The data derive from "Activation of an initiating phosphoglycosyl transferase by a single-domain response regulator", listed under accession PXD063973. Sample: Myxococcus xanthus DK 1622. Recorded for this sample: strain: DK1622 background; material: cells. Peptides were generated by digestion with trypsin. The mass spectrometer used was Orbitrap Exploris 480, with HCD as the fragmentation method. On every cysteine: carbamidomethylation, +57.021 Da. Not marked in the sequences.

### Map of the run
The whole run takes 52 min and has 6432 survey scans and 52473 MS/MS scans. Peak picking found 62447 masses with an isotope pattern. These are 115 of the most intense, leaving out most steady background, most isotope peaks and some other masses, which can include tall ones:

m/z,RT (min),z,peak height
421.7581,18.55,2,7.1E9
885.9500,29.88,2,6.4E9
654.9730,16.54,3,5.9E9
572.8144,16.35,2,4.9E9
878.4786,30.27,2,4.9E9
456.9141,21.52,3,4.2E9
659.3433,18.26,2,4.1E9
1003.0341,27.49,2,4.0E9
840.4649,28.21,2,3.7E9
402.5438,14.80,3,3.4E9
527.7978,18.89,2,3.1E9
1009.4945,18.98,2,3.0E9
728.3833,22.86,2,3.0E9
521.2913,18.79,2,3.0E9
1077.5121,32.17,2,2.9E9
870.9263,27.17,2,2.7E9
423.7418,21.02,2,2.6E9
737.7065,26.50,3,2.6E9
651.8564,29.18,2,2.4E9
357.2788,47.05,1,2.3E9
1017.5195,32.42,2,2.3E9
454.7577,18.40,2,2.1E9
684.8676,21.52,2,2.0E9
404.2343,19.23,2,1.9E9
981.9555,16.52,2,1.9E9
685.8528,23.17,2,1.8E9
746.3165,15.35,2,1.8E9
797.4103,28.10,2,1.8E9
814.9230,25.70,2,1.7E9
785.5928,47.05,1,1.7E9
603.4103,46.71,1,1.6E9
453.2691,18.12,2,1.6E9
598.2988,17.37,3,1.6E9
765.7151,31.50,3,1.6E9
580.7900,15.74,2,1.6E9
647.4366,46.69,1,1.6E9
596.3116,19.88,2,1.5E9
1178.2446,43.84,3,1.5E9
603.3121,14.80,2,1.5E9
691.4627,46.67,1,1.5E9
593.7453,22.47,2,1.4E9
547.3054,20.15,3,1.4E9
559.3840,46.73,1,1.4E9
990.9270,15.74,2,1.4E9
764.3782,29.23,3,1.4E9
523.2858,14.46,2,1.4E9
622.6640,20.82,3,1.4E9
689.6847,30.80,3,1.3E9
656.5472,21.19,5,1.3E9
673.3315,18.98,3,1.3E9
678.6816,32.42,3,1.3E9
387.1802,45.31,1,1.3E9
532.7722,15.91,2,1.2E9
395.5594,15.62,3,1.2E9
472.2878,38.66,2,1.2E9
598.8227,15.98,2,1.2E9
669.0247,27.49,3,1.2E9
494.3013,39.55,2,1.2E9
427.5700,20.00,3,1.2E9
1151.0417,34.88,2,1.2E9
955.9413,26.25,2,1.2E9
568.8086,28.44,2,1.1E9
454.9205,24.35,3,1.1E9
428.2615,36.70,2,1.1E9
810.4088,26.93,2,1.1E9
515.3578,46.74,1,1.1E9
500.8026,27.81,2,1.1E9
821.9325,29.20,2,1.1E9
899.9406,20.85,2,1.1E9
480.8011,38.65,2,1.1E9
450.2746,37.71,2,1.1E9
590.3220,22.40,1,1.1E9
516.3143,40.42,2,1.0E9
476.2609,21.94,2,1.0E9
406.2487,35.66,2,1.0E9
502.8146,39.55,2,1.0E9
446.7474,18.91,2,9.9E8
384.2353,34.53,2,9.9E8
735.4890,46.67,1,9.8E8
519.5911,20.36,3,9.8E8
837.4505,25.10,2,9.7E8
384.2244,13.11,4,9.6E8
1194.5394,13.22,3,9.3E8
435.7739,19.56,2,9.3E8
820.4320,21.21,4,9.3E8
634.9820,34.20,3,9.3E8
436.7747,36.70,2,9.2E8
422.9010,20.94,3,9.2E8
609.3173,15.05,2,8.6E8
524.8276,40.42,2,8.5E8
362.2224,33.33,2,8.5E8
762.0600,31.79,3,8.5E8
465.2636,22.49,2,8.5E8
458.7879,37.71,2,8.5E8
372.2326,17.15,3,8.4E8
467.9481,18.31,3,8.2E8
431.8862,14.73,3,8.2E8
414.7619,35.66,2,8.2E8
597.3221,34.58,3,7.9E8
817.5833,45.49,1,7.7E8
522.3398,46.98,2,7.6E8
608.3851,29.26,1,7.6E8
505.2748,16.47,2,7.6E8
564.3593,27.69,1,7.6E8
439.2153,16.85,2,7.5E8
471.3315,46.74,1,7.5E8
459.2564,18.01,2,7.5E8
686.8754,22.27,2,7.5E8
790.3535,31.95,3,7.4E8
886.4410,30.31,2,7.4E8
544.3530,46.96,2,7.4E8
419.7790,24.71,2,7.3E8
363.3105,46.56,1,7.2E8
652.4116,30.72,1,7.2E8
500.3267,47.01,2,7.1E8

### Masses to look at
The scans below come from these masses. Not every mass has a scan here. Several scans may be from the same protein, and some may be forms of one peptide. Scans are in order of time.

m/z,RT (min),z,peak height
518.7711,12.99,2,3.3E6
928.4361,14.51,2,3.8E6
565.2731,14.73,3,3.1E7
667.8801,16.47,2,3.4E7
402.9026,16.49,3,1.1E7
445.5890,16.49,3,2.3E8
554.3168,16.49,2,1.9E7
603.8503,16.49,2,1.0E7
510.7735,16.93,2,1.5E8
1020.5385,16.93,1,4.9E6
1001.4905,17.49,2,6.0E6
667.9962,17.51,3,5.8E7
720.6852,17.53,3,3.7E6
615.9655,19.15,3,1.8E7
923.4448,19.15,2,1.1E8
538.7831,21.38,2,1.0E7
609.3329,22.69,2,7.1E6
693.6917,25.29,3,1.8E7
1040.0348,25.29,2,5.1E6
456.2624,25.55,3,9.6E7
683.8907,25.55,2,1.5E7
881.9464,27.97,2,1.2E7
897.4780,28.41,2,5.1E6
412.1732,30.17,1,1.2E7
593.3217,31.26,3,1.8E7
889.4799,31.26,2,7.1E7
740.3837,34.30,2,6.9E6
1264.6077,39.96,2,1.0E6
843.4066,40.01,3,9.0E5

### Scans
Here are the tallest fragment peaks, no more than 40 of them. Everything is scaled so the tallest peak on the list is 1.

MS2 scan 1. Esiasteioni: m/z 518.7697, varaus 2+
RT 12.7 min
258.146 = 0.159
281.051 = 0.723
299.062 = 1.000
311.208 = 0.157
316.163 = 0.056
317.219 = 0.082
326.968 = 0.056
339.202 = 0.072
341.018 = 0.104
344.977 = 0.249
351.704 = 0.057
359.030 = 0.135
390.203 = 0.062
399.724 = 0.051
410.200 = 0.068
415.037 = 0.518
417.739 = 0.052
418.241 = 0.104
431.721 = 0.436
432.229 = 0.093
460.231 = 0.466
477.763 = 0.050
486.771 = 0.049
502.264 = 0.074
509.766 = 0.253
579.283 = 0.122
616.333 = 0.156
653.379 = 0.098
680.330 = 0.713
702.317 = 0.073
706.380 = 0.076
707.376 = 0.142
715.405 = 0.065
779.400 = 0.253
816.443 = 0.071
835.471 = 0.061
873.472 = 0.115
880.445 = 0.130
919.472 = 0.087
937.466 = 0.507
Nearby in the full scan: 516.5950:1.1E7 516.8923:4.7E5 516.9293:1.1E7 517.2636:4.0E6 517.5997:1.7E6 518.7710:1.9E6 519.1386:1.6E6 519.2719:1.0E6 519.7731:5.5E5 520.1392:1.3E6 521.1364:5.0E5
Fragment annotation:
m/z 317.22: y3
m/z 579.28: y5
m/z 680.33: y6
m/z 779.40: y7
m/z 390.20: y7++
m/z 880.45: y8
m/z 937.47: y9
m/z 258.15: b3
m/z 616.33: y6-CH4SO
m/z 715.41: y7-CH4SO
m/z 816.44: y8-CH4SO
m/z 431.72: y8-H2O++
m/z 873.47: y9-CH4SO
m/z 460.23: y9-H2O++
m/z 339.20: b4-H2O
m/z 702.32: b7-H2O
m/z 486.77: p-CH4SO++
m/z 509.77: p-H2O++
Best match: VGTVTM[Oxidation]DVAK, 0.99
Source protein: Large ribosomal subunit protein uL1 (rplA, Q1D7U6)

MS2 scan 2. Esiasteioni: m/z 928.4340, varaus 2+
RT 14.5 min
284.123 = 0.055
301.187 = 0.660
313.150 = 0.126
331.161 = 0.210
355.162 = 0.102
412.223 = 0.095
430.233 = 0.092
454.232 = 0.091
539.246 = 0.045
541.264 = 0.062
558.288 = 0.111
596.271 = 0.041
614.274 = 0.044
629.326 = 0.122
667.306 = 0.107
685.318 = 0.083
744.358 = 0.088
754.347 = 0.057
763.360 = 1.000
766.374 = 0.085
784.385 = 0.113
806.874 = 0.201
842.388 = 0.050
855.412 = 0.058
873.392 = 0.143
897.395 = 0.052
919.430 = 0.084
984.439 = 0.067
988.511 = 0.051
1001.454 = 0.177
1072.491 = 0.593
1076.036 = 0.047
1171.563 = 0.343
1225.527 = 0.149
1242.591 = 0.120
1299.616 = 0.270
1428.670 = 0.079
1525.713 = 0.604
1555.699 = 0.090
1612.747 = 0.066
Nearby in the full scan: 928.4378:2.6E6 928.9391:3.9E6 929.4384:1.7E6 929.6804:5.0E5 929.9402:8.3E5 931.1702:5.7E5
Fragment annotation:
m/z 301.19: y3
m/z 430.23: y4
m/z 558.29: y6
m/z 629.33: y7
m/z 744.36: y8
m/z 873.39: y9
m/z 1001.45: y10
m/z 1072.49: y11
m/z 1171.56: y12
m/z 1242.59: y13
m/z 1299.62: y14
m/z 1428.67: y15
m/z 1525.71: y16
m/z 763.36: y16++
m/z 1612.75: y17
m/z 806.87: y17++
m/z 842.39: y18++
m/z 331.16: b4
m/z 614.27: b7
m/z 685.32: b8
m/z 784.39: b9
m/z 855.41: b10
m/z 1555.70: b17
m/z 412.22: y4-H2O
m/z 541.26: y6-NH3
m/z 984.44: y10-NH3
m/z 754.35: y16-H2O++
m/z 313.15: b4-H2O
m/z 539.25: b6-H2O
m/z 596.27: b7-H2O
m/z 667.31: b8-H2O
m/z 766.37: b9-H2O
m/z 919.43: p-H2O++
m/z 284.12: int(PEG)
m/z 355.16: int(PEGA)
m/z 454.23: int(PEGAV)
Best match: TAASPEGAVAQEDAGAEPGK, 0.99
Source protein: ABC transporter ATP-binding protein (BHS09_35860, A0A4Y6BD15)

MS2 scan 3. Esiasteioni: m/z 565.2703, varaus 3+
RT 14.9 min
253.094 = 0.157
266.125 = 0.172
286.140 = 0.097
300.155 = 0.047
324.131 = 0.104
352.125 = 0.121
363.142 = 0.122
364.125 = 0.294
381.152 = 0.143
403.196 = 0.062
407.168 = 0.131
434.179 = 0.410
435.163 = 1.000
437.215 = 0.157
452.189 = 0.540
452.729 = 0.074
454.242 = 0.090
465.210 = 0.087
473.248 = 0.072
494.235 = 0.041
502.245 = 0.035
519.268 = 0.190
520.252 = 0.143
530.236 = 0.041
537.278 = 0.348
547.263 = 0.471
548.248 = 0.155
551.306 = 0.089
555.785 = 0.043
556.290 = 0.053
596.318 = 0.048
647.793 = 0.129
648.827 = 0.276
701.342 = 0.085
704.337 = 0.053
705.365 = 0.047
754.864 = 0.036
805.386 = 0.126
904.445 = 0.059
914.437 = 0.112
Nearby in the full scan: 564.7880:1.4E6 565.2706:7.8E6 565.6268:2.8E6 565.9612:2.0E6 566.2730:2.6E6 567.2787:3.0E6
Fragment annotation:
m/z 551.31: y5
m/z 904.45: y8
m/z 452.73: y8++
m/z 647.79: y11++
m/z 704.34: y12++
m/z 754.86: y13++
Best match: GGATICMVTHDPAHAR, 0.90
Source protein: ABC transporter ATP-binding protein (BHS09_35860, A0A4Y6BD15)

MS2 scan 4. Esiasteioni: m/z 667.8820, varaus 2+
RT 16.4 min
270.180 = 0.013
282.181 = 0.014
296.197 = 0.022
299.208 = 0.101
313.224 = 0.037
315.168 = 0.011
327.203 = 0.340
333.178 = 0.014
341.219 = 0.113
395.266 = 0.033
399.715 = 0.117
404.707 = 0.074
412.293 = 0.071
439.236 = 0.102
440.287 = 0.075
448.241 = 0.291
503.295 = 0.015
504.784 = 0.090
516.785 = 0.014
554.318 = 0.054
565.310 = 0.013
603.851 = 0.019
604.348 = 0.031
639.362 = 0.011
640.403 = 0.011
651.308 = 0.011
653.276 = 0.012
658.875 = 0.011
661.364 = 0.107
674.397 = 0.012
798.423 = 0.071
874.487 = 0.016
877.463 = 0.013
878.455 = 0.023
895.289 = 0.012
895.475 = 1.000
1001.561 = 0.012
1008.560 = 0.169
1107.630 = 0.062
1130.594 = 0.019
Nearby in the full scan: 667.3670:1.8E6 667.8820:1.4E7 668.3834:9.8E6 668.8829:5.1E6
Fragment annotation:
m/z 503.30: y5
m/z 604.35: y6
m/z 661.36: y7
m/z 798.42: y8
m/z 399.72: y8++
m/z 895.48: y9
m/z 448.24: y9++
m/z 1008.56: y10
m/z 504.78: y10++
m/z 1107.63: y11
m/z 554.32: y11++
m/z 603.85: y12++
m/z 327.20: b4
m/z 440.29: b5
m/z 674.40: b7
m/z 877.46: y9-H2O
m/z 878.46: y9-NH3
m/z 439.24: y9-H2O++
m/z 299.21: a4
m/z 412.29: a5
m/z 658.88: p-H2O++
m/z 270.18: int(AVV)
Best match: GAVVLPHGTGATVR, 0.99
Source protein: Large ribosomal subunit protein uL1 (rplA, Q1D7U6)

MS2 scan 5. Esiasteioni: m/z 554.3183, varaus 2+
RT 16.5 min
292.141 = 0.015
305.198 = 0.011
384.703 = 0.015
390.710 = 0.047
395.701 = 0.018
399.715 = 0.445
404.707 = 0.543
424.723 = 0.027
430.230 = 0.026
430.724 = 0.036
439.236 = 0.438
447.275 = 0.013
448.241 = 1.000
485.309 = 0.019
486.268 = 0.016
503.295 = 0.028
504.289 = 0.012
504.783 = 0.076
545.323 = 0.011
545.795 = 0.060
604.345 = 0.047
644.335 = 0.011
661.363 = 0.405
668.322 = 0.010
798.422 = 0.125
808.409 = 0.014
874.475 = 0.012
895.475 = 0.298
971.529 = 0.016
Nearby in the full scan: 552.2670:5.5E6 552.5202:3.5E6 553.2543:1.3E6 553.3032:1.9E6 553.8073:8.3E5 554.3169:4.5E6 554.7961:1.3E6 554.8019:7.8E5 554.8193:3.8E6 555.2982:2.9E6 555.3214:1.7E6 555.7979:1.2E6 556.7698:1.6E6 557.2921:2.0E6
Relative to scan 4, the neutral mass is about 227.13 Da lighter. The two peak together, so the shorter may have broken off the longer in the ion source. Shared peaks include that scan's y5, y6, y7, y8, y8++, y9, y9++ and y10++. Moved by the same mass: that scan's b7 to 447.28 (b4 here).
Fragment annotation:
m/z 503.30: y5
m/z 604.35: y6
m/z 661.36: y7
m/z 798.42: y8
m/z 399.72: y8++
m/z 895.48: y9
m/z 448.24: y9++
m/z 504.78: y10++
m/z 447.28: b4
m/z 504.29: b5
m/z 486.27: y5-NH3
m/z 644.34: y7-NH3
m/z 390.71: y8-H2O++
m/z 439.24: y9-H2O++
m/z 292.14: int(PHG)
Best match: VLPHGTGATVR, 0.99
Source protein: Large ribosomal subunit protein uL1 (rplA, Q1D7U6)

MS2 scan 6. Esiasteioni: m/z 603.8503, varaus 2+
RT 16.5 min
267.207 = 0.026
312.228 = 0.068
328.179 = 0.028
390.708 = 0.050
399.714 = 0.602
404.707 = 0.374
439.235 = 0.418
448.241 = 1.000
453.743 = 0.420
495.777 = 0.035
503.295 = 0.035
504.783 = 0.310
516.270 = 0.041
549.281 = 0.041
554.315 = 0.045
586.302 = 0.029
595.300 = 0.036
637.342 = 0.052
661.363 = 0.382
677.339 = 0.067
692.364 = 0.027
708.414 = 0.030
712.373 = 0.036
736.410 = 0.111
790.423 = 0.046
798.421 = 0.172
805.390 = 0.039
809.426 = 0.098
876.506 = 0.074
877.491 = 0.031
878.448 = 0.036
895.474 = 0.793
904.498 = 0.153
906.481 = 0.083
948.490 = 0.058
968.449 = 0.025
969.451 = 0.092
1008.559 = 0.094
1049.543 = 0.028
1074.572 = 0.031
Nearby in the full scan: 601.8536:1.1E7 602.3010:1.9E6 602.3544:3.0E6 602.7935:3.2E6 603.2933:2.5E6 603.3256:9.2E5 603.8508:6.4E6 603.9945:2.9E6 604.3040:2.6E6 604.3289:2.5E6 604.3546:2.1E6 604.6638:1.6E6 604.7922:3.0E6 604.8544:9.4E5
Compared with scan 5, this peptide measures about 99.06 Da heavier. The two peak together, so the shorter may have broken off the longer in the ion source. Recurring here: that scan's y5, y7, y8, y8++, y9, y9++ and y10++.
Fragment annotation:
m/z 503.30: y5
m/z 661.36: y7
m/z 798.42: y8
m/z 399.71: y8++
m/z 895.47: y9
m/z 448.24: y9++
m/z 1008.56: y10
m/z 504.78: y10++
m/z 554.32: y11++
m/z 312.23: b3
m/z 390.71: y8-H2O++
m/z 878.45: y9-NH3
m/z 439.24: y9-H2O++
m/z 495.78: y10-H2O++
Best match: VVLPHGTGATVR, 0.99
Source protein: Large ribosomal subunit protein uL1 (rplA, Q1D7U6)

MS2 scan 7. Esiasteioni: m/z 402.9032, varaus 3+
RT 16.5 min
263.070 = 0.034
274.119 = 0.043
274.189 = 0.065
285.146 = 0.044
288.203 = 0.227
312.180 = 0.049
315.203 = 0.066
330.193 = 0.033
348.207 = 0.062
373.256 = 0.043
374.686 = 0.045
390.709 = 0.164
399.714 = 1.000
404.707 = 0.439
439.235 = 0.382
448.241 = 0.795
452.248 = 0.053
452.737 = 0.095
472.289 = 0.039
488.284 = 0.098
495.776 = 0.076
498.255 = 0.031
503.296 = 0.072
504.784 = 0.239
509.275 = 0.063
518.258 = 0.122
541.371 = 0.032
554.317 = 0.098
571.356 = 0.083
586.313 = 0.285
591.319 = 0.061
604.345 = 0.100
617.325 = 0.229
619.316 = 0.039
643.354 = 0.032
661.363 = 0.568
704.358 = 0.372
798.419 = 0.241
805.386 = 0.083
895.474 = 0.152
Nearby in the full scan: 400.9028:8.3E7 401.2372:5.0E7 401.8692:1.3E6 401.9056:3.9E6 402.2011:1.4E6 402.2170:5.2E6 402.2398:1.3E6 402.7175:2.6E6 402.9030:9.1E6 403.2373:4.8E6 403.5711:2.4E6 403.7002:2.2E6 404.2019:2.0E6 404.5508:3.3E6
The same neutral mass as scan 6, at another charge and at about the same time. Shared peaks include that scan's y5, y7, y8, y8++, y9, y9++, y10++ and y11++.
Fragment annotation:
m/z 274.19: y2
m/z 503.30: y5
m/z 604.35: y6
m/z 661.36: y7
m/z 798.42: y8
m/z 399.71: y8++
m/z 895.47: y9
m/z 448.24: y9++
m/z 504.78: y10++
m/z 554.32: y11++
m/z 643.35: y7-H2O
m/z 390.71: y8-H2O++
m/z 439.24: y9-H2O++
m/z 495.78: y10-H2O++
Best match: VVLPHGTGATVR, 0.99
Source protein: Large ribosomal subunit protein uL1 (rplA, Q1D7U6)

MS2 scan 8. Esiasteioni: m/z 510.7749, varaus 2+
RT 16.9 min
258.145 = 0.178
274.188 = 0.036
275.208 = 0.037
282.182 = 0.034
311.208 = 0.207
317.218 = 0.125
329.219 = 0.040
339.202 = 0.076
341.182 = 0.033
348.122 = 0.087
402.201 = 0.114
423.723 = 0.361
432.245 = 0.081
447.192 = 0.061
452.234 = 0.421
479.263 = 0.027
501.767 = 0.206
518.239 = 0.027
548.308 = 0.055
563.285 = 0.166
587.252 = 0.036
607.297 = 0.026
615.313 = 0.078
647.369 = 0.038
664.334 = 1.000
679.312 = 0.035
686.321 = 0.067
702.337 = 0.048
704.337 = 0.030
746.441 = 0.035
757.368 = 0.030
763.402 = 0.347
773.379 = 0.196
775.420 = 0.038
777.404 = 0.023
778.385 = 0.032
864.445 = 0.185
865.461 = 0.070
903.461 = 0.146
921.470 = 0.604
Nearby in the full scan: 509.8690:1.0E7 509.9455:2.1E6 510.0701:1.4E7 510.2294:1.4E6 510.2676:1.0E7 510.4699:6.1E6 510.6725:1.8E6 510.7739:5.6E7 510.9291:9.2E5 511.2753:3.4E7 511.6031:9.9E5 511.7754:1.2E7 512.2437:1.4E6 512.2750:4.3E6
Compared with scan 1, the neutral mass is about 15.99 Da lighter. Shared peaks include scan 1's b3 and y3. Shifted by that mass: scan 1's y5 to 563.29, y6 to 664.33, y7 to 763.40, y8 to 864.45, y9 to 921.47.
Fragment annotation:
m/z 317.22: y3
m/z 432.25: y4
m/z 563.29: y5
m/z 664.33: y6
m/z 763.40: y7
m/z 864.45: y8
m/z 921.47: y9
m/z 258.15: b3
m/z 423.72: y8-H2O++
m/z 903.46: y9-H2O
m/z 452.23: y9-H2O++
m/z 339.20: b4-H2O
m/z 686.32: b7-H2O
m/z 501.77: p-H2O++
m/z 348.12: int(TMD)
m/z 447.19: int(VTMD)
Best match: VGTVTMDVAK, 0.99
Source protein: Large ribosomal subunit protein uL1 (rplA, Q1D7U6)

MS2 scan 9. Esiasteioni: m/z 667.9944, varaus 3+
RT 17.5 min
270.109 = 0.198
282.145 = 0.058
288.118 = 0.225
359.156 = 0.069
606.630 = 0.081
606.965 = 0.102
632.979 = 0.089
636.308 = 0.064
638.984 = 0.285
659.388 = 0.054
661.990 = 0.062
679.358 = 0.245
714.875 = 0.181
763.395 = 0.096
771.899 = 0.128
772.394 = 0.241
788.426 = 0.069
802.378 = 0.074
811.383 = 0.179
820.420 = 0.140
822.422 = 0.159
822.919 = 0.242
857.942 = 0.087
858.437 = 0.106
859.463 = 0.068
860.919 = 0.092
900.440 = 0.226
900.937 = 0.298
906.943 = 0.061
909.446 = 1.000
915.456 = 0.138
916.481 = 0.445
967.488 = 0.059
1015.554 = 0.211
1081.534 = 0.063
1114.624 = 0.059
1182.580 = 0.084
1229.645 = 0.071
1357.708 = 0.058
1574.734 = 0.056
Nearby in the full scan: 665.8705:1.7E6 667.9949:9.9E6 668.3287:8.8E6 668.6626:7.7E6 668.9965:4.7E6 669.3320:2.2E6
Fragment annotation:
m/z 659.39: y5
m/z 788.43: y6
m/z 859.46: y7
m/z 916.48: y8
m/z 1015.55: y9
m/z 1114.62: y10
m/z 1229.65: y11
m/z 1357.71: y13
m/z 679.36: y13++
m/z 714.88: y14++
m/z 771.90: y15++
m/z 822.42: y16++
m/z 857.94: y17++
m/z 915.46: y18++
m/z 288.12: b3
m/z 359.16: b4
m/z 906.94: y18-NH3++
m/z 270.11: b3-H2O
m/z 661.99: p-H2O+++
m/z 822.92: y16++ isotope
m/z 858.44: y17++ isotope
Best match: ATDATNAGADVVGAEDLQKR, 0.90
Source protein: Large ribosomal subunit protein uL1 (rplA, Q1D7U6)

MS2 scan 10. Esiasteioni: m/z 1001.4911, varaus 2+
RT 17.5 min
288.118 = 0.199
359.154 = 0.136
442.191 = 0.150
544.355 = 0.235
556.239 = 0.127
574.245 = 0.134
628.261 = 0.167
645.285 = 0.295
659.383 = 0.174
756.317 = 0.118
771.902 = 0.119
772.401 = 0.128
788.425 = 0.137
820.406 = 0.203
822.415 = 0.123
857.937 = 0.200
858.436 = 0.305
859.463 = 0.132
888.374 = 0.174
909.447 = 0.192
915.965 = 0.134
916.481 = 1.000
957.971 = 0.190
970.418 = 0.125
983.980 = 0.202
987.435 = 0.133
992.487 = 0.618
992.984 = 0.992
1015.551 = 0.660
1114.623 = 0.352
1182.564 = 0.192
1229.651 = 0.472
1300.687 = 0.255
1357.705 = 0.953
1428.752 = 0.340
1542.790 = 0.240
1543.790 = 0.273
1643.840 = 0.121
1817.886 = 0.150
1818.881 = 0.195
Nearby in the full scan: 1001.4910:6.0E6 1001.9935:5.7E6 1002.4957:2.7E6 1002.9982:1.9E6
The same neutral mass as scan 9, at another charge and at about the same time. The peaks in common include that scan's y8, y9, y10, y11, y13, y15++, y16++ and y17++.
Fragment annotation:
m/z 544.36: y4
m/z 659.38: y5
m/z 788.43: y6
m/z 859.46: y7
m/z 916.48: y8
m/z 1015.55: y9
m/z 1114.62: y10
m/z 1229.65: y11
m/z 1300.69: y12
m/z 1357.71: y13
m/z 1428.75: y14
m/z 1542.79: y15
m/z 771.90: y15++
m/z 1643.84: y16
m/z 822.42: y16++
m/z 857.94: y17++
m/z 288.12: b3
m/z 359.15: b4
m/z 574.25: b6
m/z 645.29: b7
m/z 888.37: b10
m/z 987.44: b11
m/z 442.19: b5-H2O
m/z 556.24: b6-H2O
m/z 628.26: b7-NH3
m/z 756.32: b9-NH3
m/z 970.42: b11-NH3
m/z 992.49: p-H2O++
m/z 992.98: p-NH3++
m/z 772.40: y15++ isotope
m/z 858.44: y17++ isotope
m/z 1543.79: y15 isotope
Best match: ATDATNAGADVVGAEDLQKR, 0.99
Source protein: Large ribosomal subunit protein uL1 (rplA, Q1D7U6)

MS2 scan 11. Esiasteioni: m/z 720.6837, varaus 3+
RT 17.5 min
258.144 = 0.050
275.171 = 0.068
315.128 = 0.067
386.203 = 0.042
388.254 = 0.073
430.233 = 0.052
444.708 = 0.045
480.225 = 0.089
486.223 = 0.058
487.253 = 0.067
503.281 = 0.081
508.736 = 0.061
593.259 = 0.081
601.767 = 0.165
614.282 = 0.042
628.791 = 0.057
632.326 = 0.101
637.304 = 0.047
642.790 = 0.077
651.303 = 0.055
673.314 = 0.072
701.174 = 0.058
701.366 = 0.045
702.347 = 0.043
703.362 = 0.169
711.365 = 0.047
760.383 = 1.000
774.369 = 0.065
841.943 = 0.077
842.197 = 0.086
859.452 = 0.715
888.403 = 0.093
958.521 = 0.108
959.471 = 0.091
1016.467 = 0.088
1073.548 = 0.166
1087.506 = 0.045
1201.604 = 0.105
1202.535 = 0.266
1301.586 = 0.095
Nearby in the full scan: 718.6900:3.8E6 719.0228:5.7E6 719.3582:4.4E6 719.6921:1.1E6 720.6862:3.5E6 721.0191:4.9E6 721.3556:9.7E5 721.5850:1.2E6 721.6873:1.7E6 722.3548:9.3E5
Fragment annotation:
m/z 275.17: y2
m/z 388.25: y3
m/z 503.28: y4
m/z 632.33: y5
m/z 703.36: y6
m/z 760.38: y7
m/z 859.45: y8
m/z 430.23: y8++
m/z 958.52: y9
m/z 1073.55: y10
m/z 1201.60: y12
m/z 386.20: b4
m/z 487.25: b5
m/z 673.31: b7
m/z 774.37: b8
m/z 888.40: b9
m/z 444.71: b9++
m/z 480.23: b10++
m/z 1016.47: b11
m/z 508.74: b11++
m/z 1087.51: b12
m/z 1202.54: b13
m/z 601.77: b13++
m/z 1301.59: b14
m/z 651.30: b14++
m/z 258.14: y2-NH3
m/z 593.26: b13-NH3++
m/z 642.79: b14-NH3++
m/z 315.13: int(AGAD)
m/z 486.22: int(EDLQ)
Best match: GEKATDATNAGADVVGAEDLQK, 0.99
Source protein: Large ribosomal subunit protein uL1 (rplA, Q1D7U6)

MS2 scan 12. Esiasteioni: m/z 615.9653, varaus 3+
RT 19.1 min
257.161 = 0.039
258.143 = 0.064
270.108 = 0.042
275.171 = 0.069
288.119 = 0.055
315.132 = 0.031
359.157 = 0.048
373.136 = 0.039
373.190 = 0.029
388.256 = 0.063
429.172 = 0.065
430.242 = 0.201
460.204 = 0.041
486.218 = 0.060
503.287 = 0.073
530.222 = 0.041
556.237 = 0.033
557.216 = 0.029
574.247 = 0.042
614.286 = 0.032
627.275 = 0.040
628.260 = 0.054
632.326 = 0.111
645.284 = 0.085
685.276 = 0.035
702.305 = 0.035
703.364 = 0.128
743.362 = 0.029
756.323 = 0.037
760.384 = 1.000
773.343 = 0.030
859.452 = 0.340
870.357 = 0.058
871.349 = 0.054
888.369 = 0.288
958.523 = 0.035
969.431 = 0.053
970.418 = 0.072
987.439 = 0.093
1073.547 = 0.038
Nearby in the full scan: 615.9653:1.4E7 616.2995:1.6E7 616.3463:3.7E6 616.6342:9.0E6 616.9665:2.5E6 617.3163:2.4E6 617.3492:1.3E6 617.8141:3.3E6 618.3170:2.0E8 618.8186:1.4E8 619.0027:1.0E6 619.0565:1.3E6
Relative to scan 9, the neutral mass is about 156.09 Da lighter. The peaks in common include scan 9's b3 and b4. Moved by the same mass: scan 9's y6 to 632.33 (y5 here), y7 to 703.36 (y6 here), y8 to 760.38 (y7 here), y9 to 859.45 (y8 here), y10 to 958.52 (y9 here).
Fragment annotation:
m/z 275.17: y2
m/z 388.26: y3
m/z 503.29: y4
m/z 632.33: y5
m/z 703.36: y6
m/z 760.38: y7
m/z 859.45: y8
m/z 958.52: y9
m/z 1073.55: y10
m/z 288.12: b3
m/z 359.16: b4
m/z 460.20: b5
m/z 574.25: b6
m/z 645.28: b7
m/z 702.31: b8
m/z 773.34: b9
m/z 888.37: b10
m/z 987.44: b11
m/z 257.16: y2-H2O
m/z 258.14: y2-NH3
m/z 743.36: y7-NH3
m/z 270.11: b3-H2O
m/z 556.24: b6-H2O
m/z 557.22: b6-NH3
m/z 627.28: b7-H2O
m/z 628.26: b7-NH3
m/z 685.28: b8-NH3
m/z 756.32: b9-NH3
m/z 870.36: b10-H2O
m/z 871.35: b10-NH3
m/z 969.43: b11-H2O
m/z 970.42: b11-NH3
m/z 315.13: int(AGAD)
m/z 373.14: int(GAED)
m/z 486.22: int(EDLQ)
Best match: ATDATNAGADVVGAEDLQK, 0.99
Source protein: Large ribosomal subunit protein uL1 (rplA, Q1D7U6)

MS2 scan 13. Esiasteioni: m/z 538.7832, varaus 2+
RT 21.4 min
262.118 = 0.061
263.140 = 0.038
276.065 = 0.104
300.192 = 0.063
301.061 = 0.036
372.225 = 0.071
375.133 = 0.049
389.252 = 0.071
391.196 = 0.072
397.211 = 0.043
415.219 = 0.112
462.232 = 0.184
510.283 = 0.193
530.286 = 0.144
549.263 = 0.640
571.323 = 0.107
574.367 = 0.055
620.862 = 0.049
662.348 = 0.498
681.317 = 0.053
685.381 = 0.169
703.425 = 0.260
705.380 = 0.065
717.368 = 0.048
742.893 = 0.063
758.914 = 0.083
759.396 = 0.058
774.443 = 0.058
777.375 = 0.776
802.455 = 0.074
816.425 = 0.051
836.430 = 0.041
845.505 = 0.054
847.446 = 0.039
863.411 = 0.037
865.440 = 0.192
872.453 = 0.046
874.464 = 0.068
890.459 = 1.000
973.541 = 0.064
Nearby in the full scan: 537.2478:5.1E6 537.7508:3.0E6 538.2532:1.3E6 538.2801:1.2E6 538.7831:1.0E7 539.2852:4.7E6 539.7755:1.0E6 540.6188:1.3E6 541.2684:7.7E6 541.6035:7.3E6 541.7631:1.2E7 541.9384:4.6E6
Fragment annotation:
m/z 391.20: y3
m/z 462.23: y4
m/z 549.26: y5
m/z 662.35: y6
m/z 777.38: y7
m/z 890.46: y8
m/z 300.19: b3
m/z 415.22: b4
m/z 872.45: y8-H2O
m/z 397.21: b4-H2O
Best match: SVLDLSATDR, 0.99
Source protein: ABC transporter ATP-binding protein (BHS09_35860, A0A4Y6BD15)

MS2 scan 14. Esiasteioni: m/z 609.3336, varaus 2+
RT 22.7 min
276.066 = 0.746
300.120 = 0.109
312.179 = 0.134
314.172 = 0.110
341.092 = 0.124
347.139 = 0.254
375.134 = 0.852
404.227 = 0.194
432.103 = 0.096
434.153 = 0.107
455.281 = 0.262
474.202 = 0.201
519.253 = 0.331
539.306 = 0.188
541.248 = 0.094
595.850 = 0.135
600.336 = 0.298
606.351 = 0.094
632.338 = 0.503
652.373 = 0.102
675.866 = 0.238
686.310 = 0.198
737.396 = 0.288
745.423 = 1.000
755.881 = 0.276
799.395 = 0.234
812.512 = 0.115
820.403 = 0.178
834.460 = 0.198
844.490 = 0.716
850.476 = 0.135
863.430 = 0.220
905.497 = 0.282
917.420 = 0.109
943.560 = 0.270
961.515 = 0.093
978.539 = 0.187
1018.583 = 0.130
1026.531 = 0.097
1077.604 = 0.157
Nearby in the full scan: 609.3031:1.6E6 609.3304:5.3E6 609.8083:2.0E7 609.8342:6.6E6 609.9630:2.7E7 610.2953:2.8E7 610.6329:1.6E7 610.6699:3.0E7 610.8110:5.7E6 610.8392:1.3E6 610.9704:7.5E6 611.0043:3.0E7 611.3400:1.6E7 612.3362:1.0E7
Fragment annotation:
m/z 863.43: y9
m/z 600.34: p-H2O++
Best match: GIAISSSMGPGIK, 0.60
Source protein: Large ribosomal subunit protein uL1 (rplA, Q1D7U6), if the peptide is right

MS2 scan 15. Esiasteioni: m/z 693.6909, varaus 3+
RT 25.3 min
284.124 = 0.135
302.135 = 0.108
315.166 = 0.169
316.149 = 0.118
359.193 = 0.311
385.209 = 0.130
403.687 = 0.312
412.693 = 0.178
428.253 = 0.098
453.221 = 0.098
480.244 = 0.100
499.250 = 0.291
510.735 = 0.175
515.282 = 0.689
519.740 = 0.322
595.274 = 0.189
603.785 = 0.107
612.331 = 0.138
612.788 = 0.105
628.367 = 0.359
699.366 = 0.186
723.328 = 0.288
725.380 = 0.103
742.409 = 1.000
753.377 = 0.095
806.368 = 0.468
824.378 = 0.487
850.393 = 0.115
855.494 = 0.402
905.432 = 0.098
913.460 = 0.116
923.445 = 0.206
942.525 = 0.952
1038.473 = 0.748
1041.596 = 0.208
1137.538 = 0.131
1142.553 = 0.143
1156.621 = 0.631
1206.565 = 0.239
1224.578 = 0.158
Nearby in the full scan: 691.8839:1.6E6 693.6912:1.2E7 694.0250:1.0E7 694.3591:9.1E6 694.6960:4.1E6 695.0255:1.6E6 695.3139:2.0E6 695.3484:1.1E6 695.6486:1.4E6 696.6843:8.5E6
Fragment annotation:
m/z 359.19: y3
m/z 515.28: y5
m/z 628.37: y6
m/z 742.41: y7
m/z 855.49: y8
m/z 428.25: y8++
m/z 942.53: y9
m/z 1041.60: y10
m/z 1156.62: y11
m/z 480.24: b4
m/z 595.27: b5
m/z 723.33: b6
m/z 824.38: b7
m/z 412.69: b7++
m/z 923.45: b8
m/z 1038.47: b9
m/z 519.74: b9++
m/z 1137.54: b10
m/z 1224.58: b11
m/z 612.79: b11++
m/z 725.38: y7-NH3
m/z 806.37: b7-H2O
m/z 403.69: b7-H2O++
m/z 905.43: b8-H2O
m/z 453.22: b8-H2O++
m/z 510.74: b9-H2O++
m/z 1206.57: b11-H2O
m/z 603.79: b11-H2O++
m/z 284.12: int(DVS-H2O)
m/z 302.14: int(DVS)
m/z 315.17: int(SIN)
m/z 316.15: int(TVD)
m/z 385.21: int(LGVD)
Best match: STKYDQTVDVSINLGVDPK, 0.99
Source protein: Large ribosomal subunit protein uL1 (rplA, Q1D7U6)

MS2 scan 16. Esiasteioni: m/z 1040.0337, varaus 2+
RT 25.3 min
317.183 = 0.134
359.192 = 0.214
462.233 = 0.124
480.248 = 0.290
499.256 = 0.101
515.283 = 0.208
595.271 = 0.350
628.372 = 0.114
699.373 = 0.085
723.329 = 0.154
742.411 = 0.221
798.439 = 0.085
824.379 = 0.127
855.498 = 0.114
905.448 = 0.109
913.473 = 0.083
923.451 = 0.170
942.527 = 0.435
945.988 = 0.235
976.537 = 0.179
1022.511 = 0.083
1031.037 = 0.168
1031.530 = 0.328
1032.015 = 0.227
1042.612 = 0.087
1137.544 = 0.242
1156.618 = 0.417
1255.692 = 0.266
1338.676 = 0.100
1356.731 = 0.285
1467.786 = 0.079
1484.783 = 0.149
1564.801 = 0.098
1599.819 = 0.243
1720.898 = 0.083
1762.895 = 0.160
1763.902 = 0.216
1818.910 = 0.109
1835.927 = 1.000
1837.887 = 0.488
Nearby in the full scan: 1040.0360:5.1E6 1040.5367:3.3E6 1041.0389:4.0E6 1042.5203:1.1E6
The same neutral mass as scan 15, at another charge and at about the same time. Recurring here: scan 15's b10, y3, y5, y6, y7, y8, y9 and y11.
Fragment annotation:
m/z 359.19: y3
m/z 515.28: y5
m/z 628.37: y6
m/z 742.41: y7
m/z 855.50: y8
m/z 942.53: y9
m/z 1156.62: y11
m/z 1255.69: y12
m/z 1356.73: y13
m/z 1484.78: y14
m/z 1599.82: y15
m/z 1762.90: y16
m/z 945.99: y17++
m/z 317.18: b3
m/z 480.25: b4
m/z 595.27: b5
m/z 723.33: b6
m/z 824.38: b7
m/z 923.45: b8
m/z 1137.54: b10
m/z 1564.80: b14
m/z 1720.90: b16
m/z 1835.93: b17
m/z 1467.79: y14-NH3
m/z 462.23: b4-H2O
m/z 905.45: b8-H2O
m/z 1818.91: b17-NH3
m/z 1031.04: p-H2O++
m/z 1031.53: p-NH3++
m/z 1763.90: y16 isotope
Best match: STKYDQTVDVSINLGVDPK, 0.98
Source protein: Large ribosomal subunit protein uL1 (rplA, Q1D7U6)

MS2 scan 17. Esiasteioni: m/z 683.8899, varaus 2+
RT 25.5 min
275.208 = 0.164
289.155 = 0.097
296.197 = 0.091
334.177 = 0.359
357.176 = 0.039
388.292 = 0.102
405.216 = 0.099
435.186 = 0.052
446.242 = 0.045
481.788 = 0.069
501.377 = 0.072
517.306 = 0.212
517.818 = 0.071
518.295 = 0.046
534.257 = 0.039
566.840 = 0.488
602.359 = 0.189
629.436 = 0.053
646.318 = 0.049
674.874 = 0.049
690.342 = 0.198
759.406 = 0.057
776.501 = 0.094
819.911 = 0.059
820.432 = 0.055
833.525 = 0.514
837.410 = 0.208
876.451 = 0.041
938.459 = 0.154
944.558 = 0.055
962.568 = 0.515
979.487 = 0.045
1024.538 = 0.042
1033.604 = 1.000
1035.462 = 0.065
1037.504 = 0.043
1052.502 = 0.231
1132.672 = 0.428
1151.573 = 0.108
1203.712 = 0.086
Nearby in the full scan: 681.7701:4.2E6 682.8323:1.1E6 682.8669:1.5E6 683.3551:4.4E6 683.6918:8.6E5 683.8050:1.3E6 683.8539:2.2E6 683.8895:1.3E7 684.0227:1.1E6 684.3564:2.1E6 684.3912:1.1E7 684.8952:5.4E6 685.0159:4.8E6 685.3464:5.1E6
Fragment annotation:
m/z 275.21: y2
m/z 388.29: y3
m/z 501.38: y4
m/z 629.44: y5
m/z 776.50: y6
m/z 833.53: y7
m/z 962.57: y8
m/z 481.79: y8++
m/z 1033.60: y9
m/z 517.31: y9++
m/z 1132.67: y10
m/z 566.84: y10++
m/z 1203.71: y11
m/z 602.36: y11++
m/z 334.18: b3
m/z 405.22: b4
m/z 534.26: b5
m/z 979.49: b9
m/z 944.56: y8-H2O
m/z 357.18: int(VAEG)
m/z 446.24: int(GFQL)
Best match: YAVAEGFQLLKK, 0.99
Source protein: Large ribosomal subunit protein uL1 (rplA, Q1D7U6)

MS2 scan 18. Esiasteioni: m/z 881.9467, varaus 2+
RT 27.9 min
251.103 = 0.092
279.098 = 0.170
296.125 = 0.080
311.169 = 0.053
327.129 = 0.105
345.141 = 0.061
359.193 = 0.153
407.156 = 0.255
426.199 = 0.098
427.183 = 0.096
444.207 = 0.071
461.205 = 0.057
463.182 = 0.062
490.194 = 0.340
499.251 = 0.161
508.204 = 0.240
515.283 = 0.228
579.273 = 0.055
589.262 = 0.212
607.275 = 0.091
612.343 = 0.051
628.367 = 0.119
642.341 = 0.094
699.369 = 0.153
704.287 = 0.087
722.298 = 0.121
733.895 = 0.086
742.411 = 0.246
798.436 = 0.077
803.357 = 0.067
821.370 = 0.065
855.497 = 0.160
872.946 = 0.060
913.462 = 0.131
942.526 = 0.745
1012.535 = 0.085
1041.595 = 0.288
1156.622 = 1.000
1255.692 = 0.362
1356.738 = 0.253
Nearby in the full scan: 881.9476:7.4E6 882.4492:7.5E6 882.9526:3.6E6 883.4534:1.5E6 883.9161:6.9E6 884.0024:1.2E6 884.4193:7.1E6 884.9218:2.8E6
Compared with scan 15, this peptide measures about 316.17 Da lighter. The peaks in common include that scan's y3, y5, y6, y7, y8, y9, y10 and y11. Shifted by that mass: that scan's b5 to 279.10 (b2 here), b6 to 407.16 (b3 here), b7 to 508.20 (b4 here), b8 to 607.28 (b5 here), b9 to 722.30 (b6 here).
Fragment annotation:
m/z 359.19: y3
m/z 515.28: y5
m/z 628.37: y6
m/z 742.41: y7
m/z 855.50: y8
m/z 942.53: y9
m/z 1041.60: y10
m/z 1156.62: y11
m/z 1255.69: y12
m/z 1356.74: y13
m/z 279.10: b2
m/z 407.16: b3
m/z 508.20: b4
m/z 607.28: b5
m/z 722.30: b6
m/z 821.37: b7
m/z 733.90: y14-H2O++
m/z 490.19: b4-H2O
m/z 589.26: b5-H2O
m/z 704.29: b6-H2O
m/z 803.36: b7-H2O
m/z 251.10: a2
m/z 872.95: p-H2O++
m/z 327.13: int(DQT-H2O)
m/z 345.14: int(DQT)
m/z 444.21: int(DQTV)
Best match: YDQTVDVSINLGVDPK, 0.99
Source protein: Large ribosomal subunit protein uL1 (rplA, Q1D7U6)

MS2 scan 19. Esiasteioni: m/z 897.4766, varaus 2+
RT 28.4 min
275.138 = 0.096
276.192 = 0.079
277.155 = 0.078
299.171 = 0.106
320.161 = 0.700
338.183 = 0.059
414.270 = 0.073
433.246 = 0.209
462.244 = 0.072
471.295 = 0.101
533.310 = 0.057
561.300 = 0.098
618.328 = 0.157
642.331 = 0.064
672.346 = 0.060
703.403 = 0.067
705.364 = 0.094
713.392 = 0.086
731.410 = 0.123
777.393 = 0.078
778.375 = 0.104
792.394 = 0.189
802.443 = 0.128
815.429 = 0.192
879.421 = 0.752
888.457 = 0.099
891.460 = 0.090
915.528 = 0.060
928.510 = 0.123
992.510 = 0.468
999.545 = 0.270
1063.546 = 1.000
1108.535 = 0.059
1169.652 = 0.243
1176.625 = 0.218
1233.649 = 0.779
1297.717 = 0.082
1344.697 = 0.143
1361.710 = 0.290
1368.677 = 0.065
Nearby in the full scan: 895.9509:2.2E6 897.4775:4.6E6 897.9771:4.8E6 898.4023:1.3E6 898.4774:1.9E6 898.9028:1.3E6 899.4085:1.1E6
Fragment annotation:
m/z 414.27: y4
m/z 471.30: y5
m/z 705.36: y7
m/z 792.39: y8
m/z 879.42: y9
m/z 992.51: y10
m/z 1063.55: y11
m/z 1233.65: y13
m/z 1361.71: y14
m/z 320.16: b3
m/z 433.25: b4
m/z 561.30: b5
m/z 618.33: b6
m/z 731.41: b7
m/z 802.44: b8
m/z 915.53: b9
m/z 1176.63: b12
m/z 815.43: y9-CH4SO
m/z 928.51: y10-CH4SO
m/z 999.55: y11-CH4SO
m/z 1169.65: y13-CH4SO
m/z 1297.72: y14-CH4SO
m/z 1344.70: y14-NH3
m/z 672.35: y14-H2O++
m/z 713.39: b7-H2O
m/z 533.31: a5
m/z 277.16: int(YL)
m/z 299.17: int(LQG)
Best match: GVYLQGIAISSSM[Oxidation]GPGIK, 0.99
Source protein: Large ribosomal subunit protein uL1 (rplA, Q1D7U6)

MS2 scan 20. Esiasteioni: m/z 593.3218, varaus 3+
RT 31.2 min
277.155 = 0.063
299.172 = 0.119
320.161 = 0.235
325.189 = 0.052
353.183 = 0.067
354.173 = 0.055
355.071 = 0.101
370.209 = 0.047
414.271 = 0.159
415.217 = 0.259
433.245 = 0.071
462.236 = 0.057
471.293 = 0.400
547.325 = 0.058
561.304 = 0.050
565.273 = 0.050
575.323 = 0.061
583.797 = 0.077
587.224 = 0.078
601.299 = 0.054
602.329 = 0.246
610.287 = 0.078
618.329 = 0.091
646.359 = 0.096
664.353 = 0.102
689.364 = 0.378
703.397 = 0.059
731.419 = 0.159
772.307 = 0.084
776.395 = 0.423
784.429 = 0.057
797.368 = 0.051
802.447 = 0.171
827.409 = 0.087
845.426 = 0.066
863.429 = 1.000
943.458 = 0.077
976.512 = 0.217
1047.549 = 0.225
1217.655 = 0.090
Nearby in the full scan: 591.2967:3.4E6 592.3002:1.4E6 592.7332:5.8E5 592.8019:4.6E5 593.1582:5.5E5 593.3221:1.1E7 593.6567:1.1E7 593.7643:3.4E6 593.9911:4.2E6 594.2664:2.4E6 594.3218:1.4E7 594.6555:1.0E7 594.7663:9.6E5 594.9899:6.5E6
Compared with scan 19, the neutral mass is about 16.00 Da lighter. Shared peaks include that scan's b3, b4, b5, b6, b8, y4 and y5. Shifted by that mass: scan 19's y7 to 689.36, y8 to 776.40, y9 to 863.43, y10 to 976.51, y11 to 1047.55.
Fragment annotation:
m/z 414.27: y4
m/z 471.29: y5
m/z 602.33: y6
m/z 689.36: y7
m/z 776.40: y8
m/z 863.43: y9
m/z 976.51: y10
m/z 1047.55: y11
m/z 1217.66: y13
m/z 320.16: b3
m/z 433.25: b4
m/z 561.30: b5
m/z 618.33: b6
m/z 802.45: b8
m/z 845.43: y9-H2O
m/z 664.35: y14-H2O++
m/z 601.30: b6-NH3
m/z 784.43: b8-H2O
m/z 277.16: int(YL)
m/z 299.17: int(LQG)
m/z 325.19: int(GPGI)
m/z 370.21: int(QGIA)
m/z 462.24: int(YLQG)
Best match: GVYLQGIAISSSMGPGIK, 0.99
Source protein: Large ribosomal subunit protein uL1 (rplA, Q1D7U6)

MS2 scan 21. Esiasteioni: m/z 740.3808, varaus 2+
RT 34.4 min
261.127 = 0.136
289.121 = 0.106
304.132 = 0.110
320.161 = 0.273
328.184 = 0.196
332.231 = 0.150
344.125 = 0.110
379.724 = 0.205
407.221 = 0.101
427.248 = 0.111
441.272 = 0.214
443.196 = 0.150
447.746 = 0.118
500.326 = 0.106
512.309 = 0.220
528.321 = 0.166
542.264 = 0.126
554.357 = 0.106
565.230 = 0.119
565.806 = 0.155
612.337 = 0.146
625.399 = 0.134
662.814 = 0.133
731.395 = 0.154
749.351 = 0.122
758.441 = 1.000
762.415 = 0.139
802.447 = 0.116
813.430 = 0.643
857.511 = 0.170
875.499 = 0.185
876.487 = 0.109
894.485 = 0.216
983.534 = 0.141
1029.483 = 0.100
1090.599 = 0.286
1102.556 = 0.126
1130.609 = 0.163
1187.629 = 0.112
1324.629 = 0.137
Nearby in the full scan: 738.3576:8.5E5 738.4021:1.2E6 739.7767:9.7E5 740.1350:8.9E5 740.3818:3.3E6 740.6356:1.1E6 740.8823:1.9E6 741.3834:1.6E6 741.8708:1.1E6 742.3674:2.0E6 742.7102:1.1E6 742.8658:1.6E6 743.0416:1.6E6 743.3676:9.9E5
Compared with scan 20, the neutral mass is about 298.20 Da lighter. Shared peaks include that scan's b3 and b8. Moved by the same mass: that scan's y6 to 304.13 (y3 here), y9 to 565.23 (y6 here), y11 to 749.35 (y8 here).
Fragment annotation:
m/z 304.13: y3
m/z 565.23: y6
m/z 749.35: y8
m/z 320.16: b3
m/z 802.45: b8
Best match: GVYLQGIAISSSMGP, 0.85
Source protein: Large ribosomal subunit protein uL1 (rplA, Q1D7U6)

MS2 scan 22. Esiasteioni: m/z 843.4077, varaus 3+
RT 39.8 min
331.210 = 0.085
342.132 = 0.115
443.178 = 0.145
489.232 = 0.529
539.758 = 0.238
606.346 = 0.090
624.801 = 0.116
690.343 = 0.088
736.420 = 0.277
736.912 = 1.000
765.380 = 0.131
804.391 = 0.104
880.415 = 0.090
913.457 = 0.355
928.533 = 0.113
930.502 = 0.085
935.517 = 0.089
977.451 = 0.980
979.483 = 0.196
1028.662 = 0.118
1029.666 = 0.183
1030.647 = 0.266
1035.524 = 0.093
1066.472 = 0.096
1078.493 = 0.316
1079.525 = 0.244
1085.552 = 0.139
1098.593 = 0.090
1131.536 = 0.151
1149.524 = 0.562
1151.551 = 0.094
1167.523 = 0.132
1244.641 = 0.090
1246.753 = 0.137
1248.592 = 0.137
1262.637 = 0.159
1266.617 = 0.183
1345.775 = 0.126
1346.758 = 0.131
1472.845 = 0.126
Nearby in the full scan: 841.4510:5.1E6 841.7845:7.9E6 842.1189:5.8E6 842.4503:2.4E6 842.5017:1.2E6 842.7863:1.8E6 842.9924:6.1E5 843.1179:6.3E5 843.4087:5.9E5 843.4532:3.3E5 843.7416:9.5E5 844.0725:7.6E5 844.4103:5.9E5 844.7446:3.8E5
Fragment annotation:
m/z 331.21: y3
m/z 765.38: y7
m/z 880.42: y8
m/z 977.45: y9
m/z 489.23: y9++
m/z 1078.49: y10
m/z 539.76: y10++
m/z 1149.52: y11
m/z 1262.64: y12
m/z 804.39: b7
m/z 1066.47: b9
m/z 1167.52: b10
m/z 913.46: y9-CH4SO
m/z 1085.55: y11-CH4SO
m/z 1131.54: y11-H2O
m/z 1248.59: b11-H2O
Best match: IEEGFLDFDTVIATPDMM[Oxidation]GVVGR, 0.50; alternatively IEEGFLDFDTVIATPDM[Oxidation]MGVVGR, 0.40
Source protein: Large ribosomal subunit protein uL1 (rplA, Q1D7U6)

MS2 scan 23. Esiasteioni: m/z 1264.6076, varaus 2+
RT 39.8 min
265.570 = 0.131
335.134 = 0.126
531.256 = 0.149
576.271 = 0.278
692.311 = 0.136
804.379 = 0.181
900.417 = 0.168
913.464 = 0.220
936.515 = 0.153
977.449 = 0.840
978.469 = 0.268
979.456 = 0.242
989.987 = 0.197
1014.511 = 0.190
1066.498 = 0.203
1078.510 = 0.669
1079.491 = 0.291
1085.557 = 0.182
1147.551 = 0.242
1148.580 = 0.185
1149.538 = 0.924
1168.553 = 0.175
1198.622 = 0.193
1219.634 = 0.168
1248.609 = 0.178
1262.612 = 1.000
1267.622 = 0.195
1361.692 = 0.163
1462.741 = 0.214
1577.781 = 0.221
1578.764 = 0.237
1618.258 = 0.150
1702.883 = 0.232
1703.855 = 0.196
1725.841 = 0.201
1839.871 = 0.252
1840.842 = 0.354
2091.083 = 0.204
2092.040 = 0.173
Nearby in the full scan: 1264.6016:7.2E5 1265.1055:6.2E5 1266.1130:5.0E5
Fragment annotation:
m/z 977.45: y9
m/z 1078.51: y10
m/z 1149.54: y11
m/z 1262.61: y12
m/z 1361.69: y13
m/z 1462.74: y14
m/z 1577.78: y15
m/z 1839.87: y17
m/z 576.27: b5
m/z 804.38: b7
m/z 913.46: y9-CH4SO
m/z 1014.51: y10-CH4SO
m/z 1198.62: y12-CH4SO
Best match: IEEGFLDFDTVIATPDM[Oxidation]MGVVGR, 0.45; alternatively IEEGFLDFDTVIATPDMM[Oxidation]GVVGR, 0.45
Source protein: Large ribosomal subunit protein uL1 (rplA, Q1D7U6)

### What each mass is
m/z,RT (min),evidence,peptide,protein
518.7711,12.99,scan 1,VGTVTM[Oxidation]DVAK,rplA
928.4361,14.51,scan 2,TAASPEGAVAQEDAGAEPGK,ABC transporter ATP-binding protein (A0A4Y6BD15)
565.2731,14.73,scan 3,GGATICMVTHDPAHAR,ABC transporter ATP-binding protein (A0A4Y6BD15)
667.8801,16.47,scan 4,GAVVLPHGTGATVR,rplA
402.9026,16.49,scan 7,VVLPHGTGATVR,rplA
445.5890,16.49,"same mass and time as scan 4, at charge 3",GAVVLPHGTGATVR,rplA
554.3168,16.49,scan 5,VLPHGTGATVR,rplA
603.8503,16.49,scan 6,VVLPHGTGATVR,rplA
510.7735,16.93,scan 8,VGTVTMDVAK,rplA
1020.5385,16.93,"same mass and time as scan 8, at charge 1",VGTVTMDVAK,rplA
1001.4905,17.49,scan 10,ATDATNAGADVVGAEDLQKR,rplA
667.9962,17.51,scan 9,ATDATNAGADVVGAEDLQKR,rplA
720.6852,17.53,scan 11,GEKATDATNAGADVVGAEDLQK,rplA
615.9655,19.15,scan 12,ATDATNAGADVVGAEDLQK,rplA
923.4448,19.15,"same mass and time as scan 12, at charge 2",ATDATNAGADVVGAEDLQK,rplA
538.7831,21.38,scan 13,SVLDLSATDR,ABC transporter ATP-binding protein (A0A4Y6BD15)
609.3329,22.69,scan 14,GIAISSSMGPGIK (uncertain),"rplA, if the peptide is right"
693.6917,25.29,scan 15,STKYDQTVDVSINLGVDPK,rplA
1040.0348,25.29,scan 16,STKYDQTVDVSINLGVDPK,rplA
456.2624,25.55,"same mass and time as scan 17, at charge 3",YAVAEGFQLLKK,rplA
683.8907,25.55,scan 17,YAVAEGFQLLKK,rplA
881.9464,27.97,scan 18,YDQTVDVSINLGVDPK,rplA
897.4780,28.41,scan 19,GVYLQGIAISSSM[Oxidation]GPGIK,rplA
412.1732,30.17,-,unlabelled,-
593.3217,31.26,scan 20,GVYLQGIAISSSMGPGIK,rplA
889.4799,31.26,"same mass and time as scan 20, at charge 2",GVYLQGIAISSSMGPGIK,rplA
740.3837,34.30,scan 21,GVYLQGIAISSSMGP,rplA
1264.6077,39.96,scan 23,IEEGFLDFDTVIATPDM[Oxidation]MGVVGR (site uncertain),rplA
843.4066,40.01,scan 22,IEEGFLDFDTVIATPDMM[Oxidation]GVVGR (site uncertain),rplA

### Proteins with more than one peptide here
- Scans 1, 4, 5, 6, 7, 8, 9, 10, 11, 12, 15, 16, 17, 18, 19, 20, 21, 22 and 23: 13 peptides of Large ribosomal subunit protein uL1 (rplA, Q1D7U6). These scans cover residues 21-32, 38-56, 64-77, 84-129, 145-154 and 209-226 of its 237 residues. Scan 14 may belong here too.
- Scans 2, 3 and 13: 3 peptides of ABC transporter ATP-binding protein (BHS09_35860, A0A4Y6BD15). These scans cover residues 8-27, 96-105 and 218-233 of its 253 residues.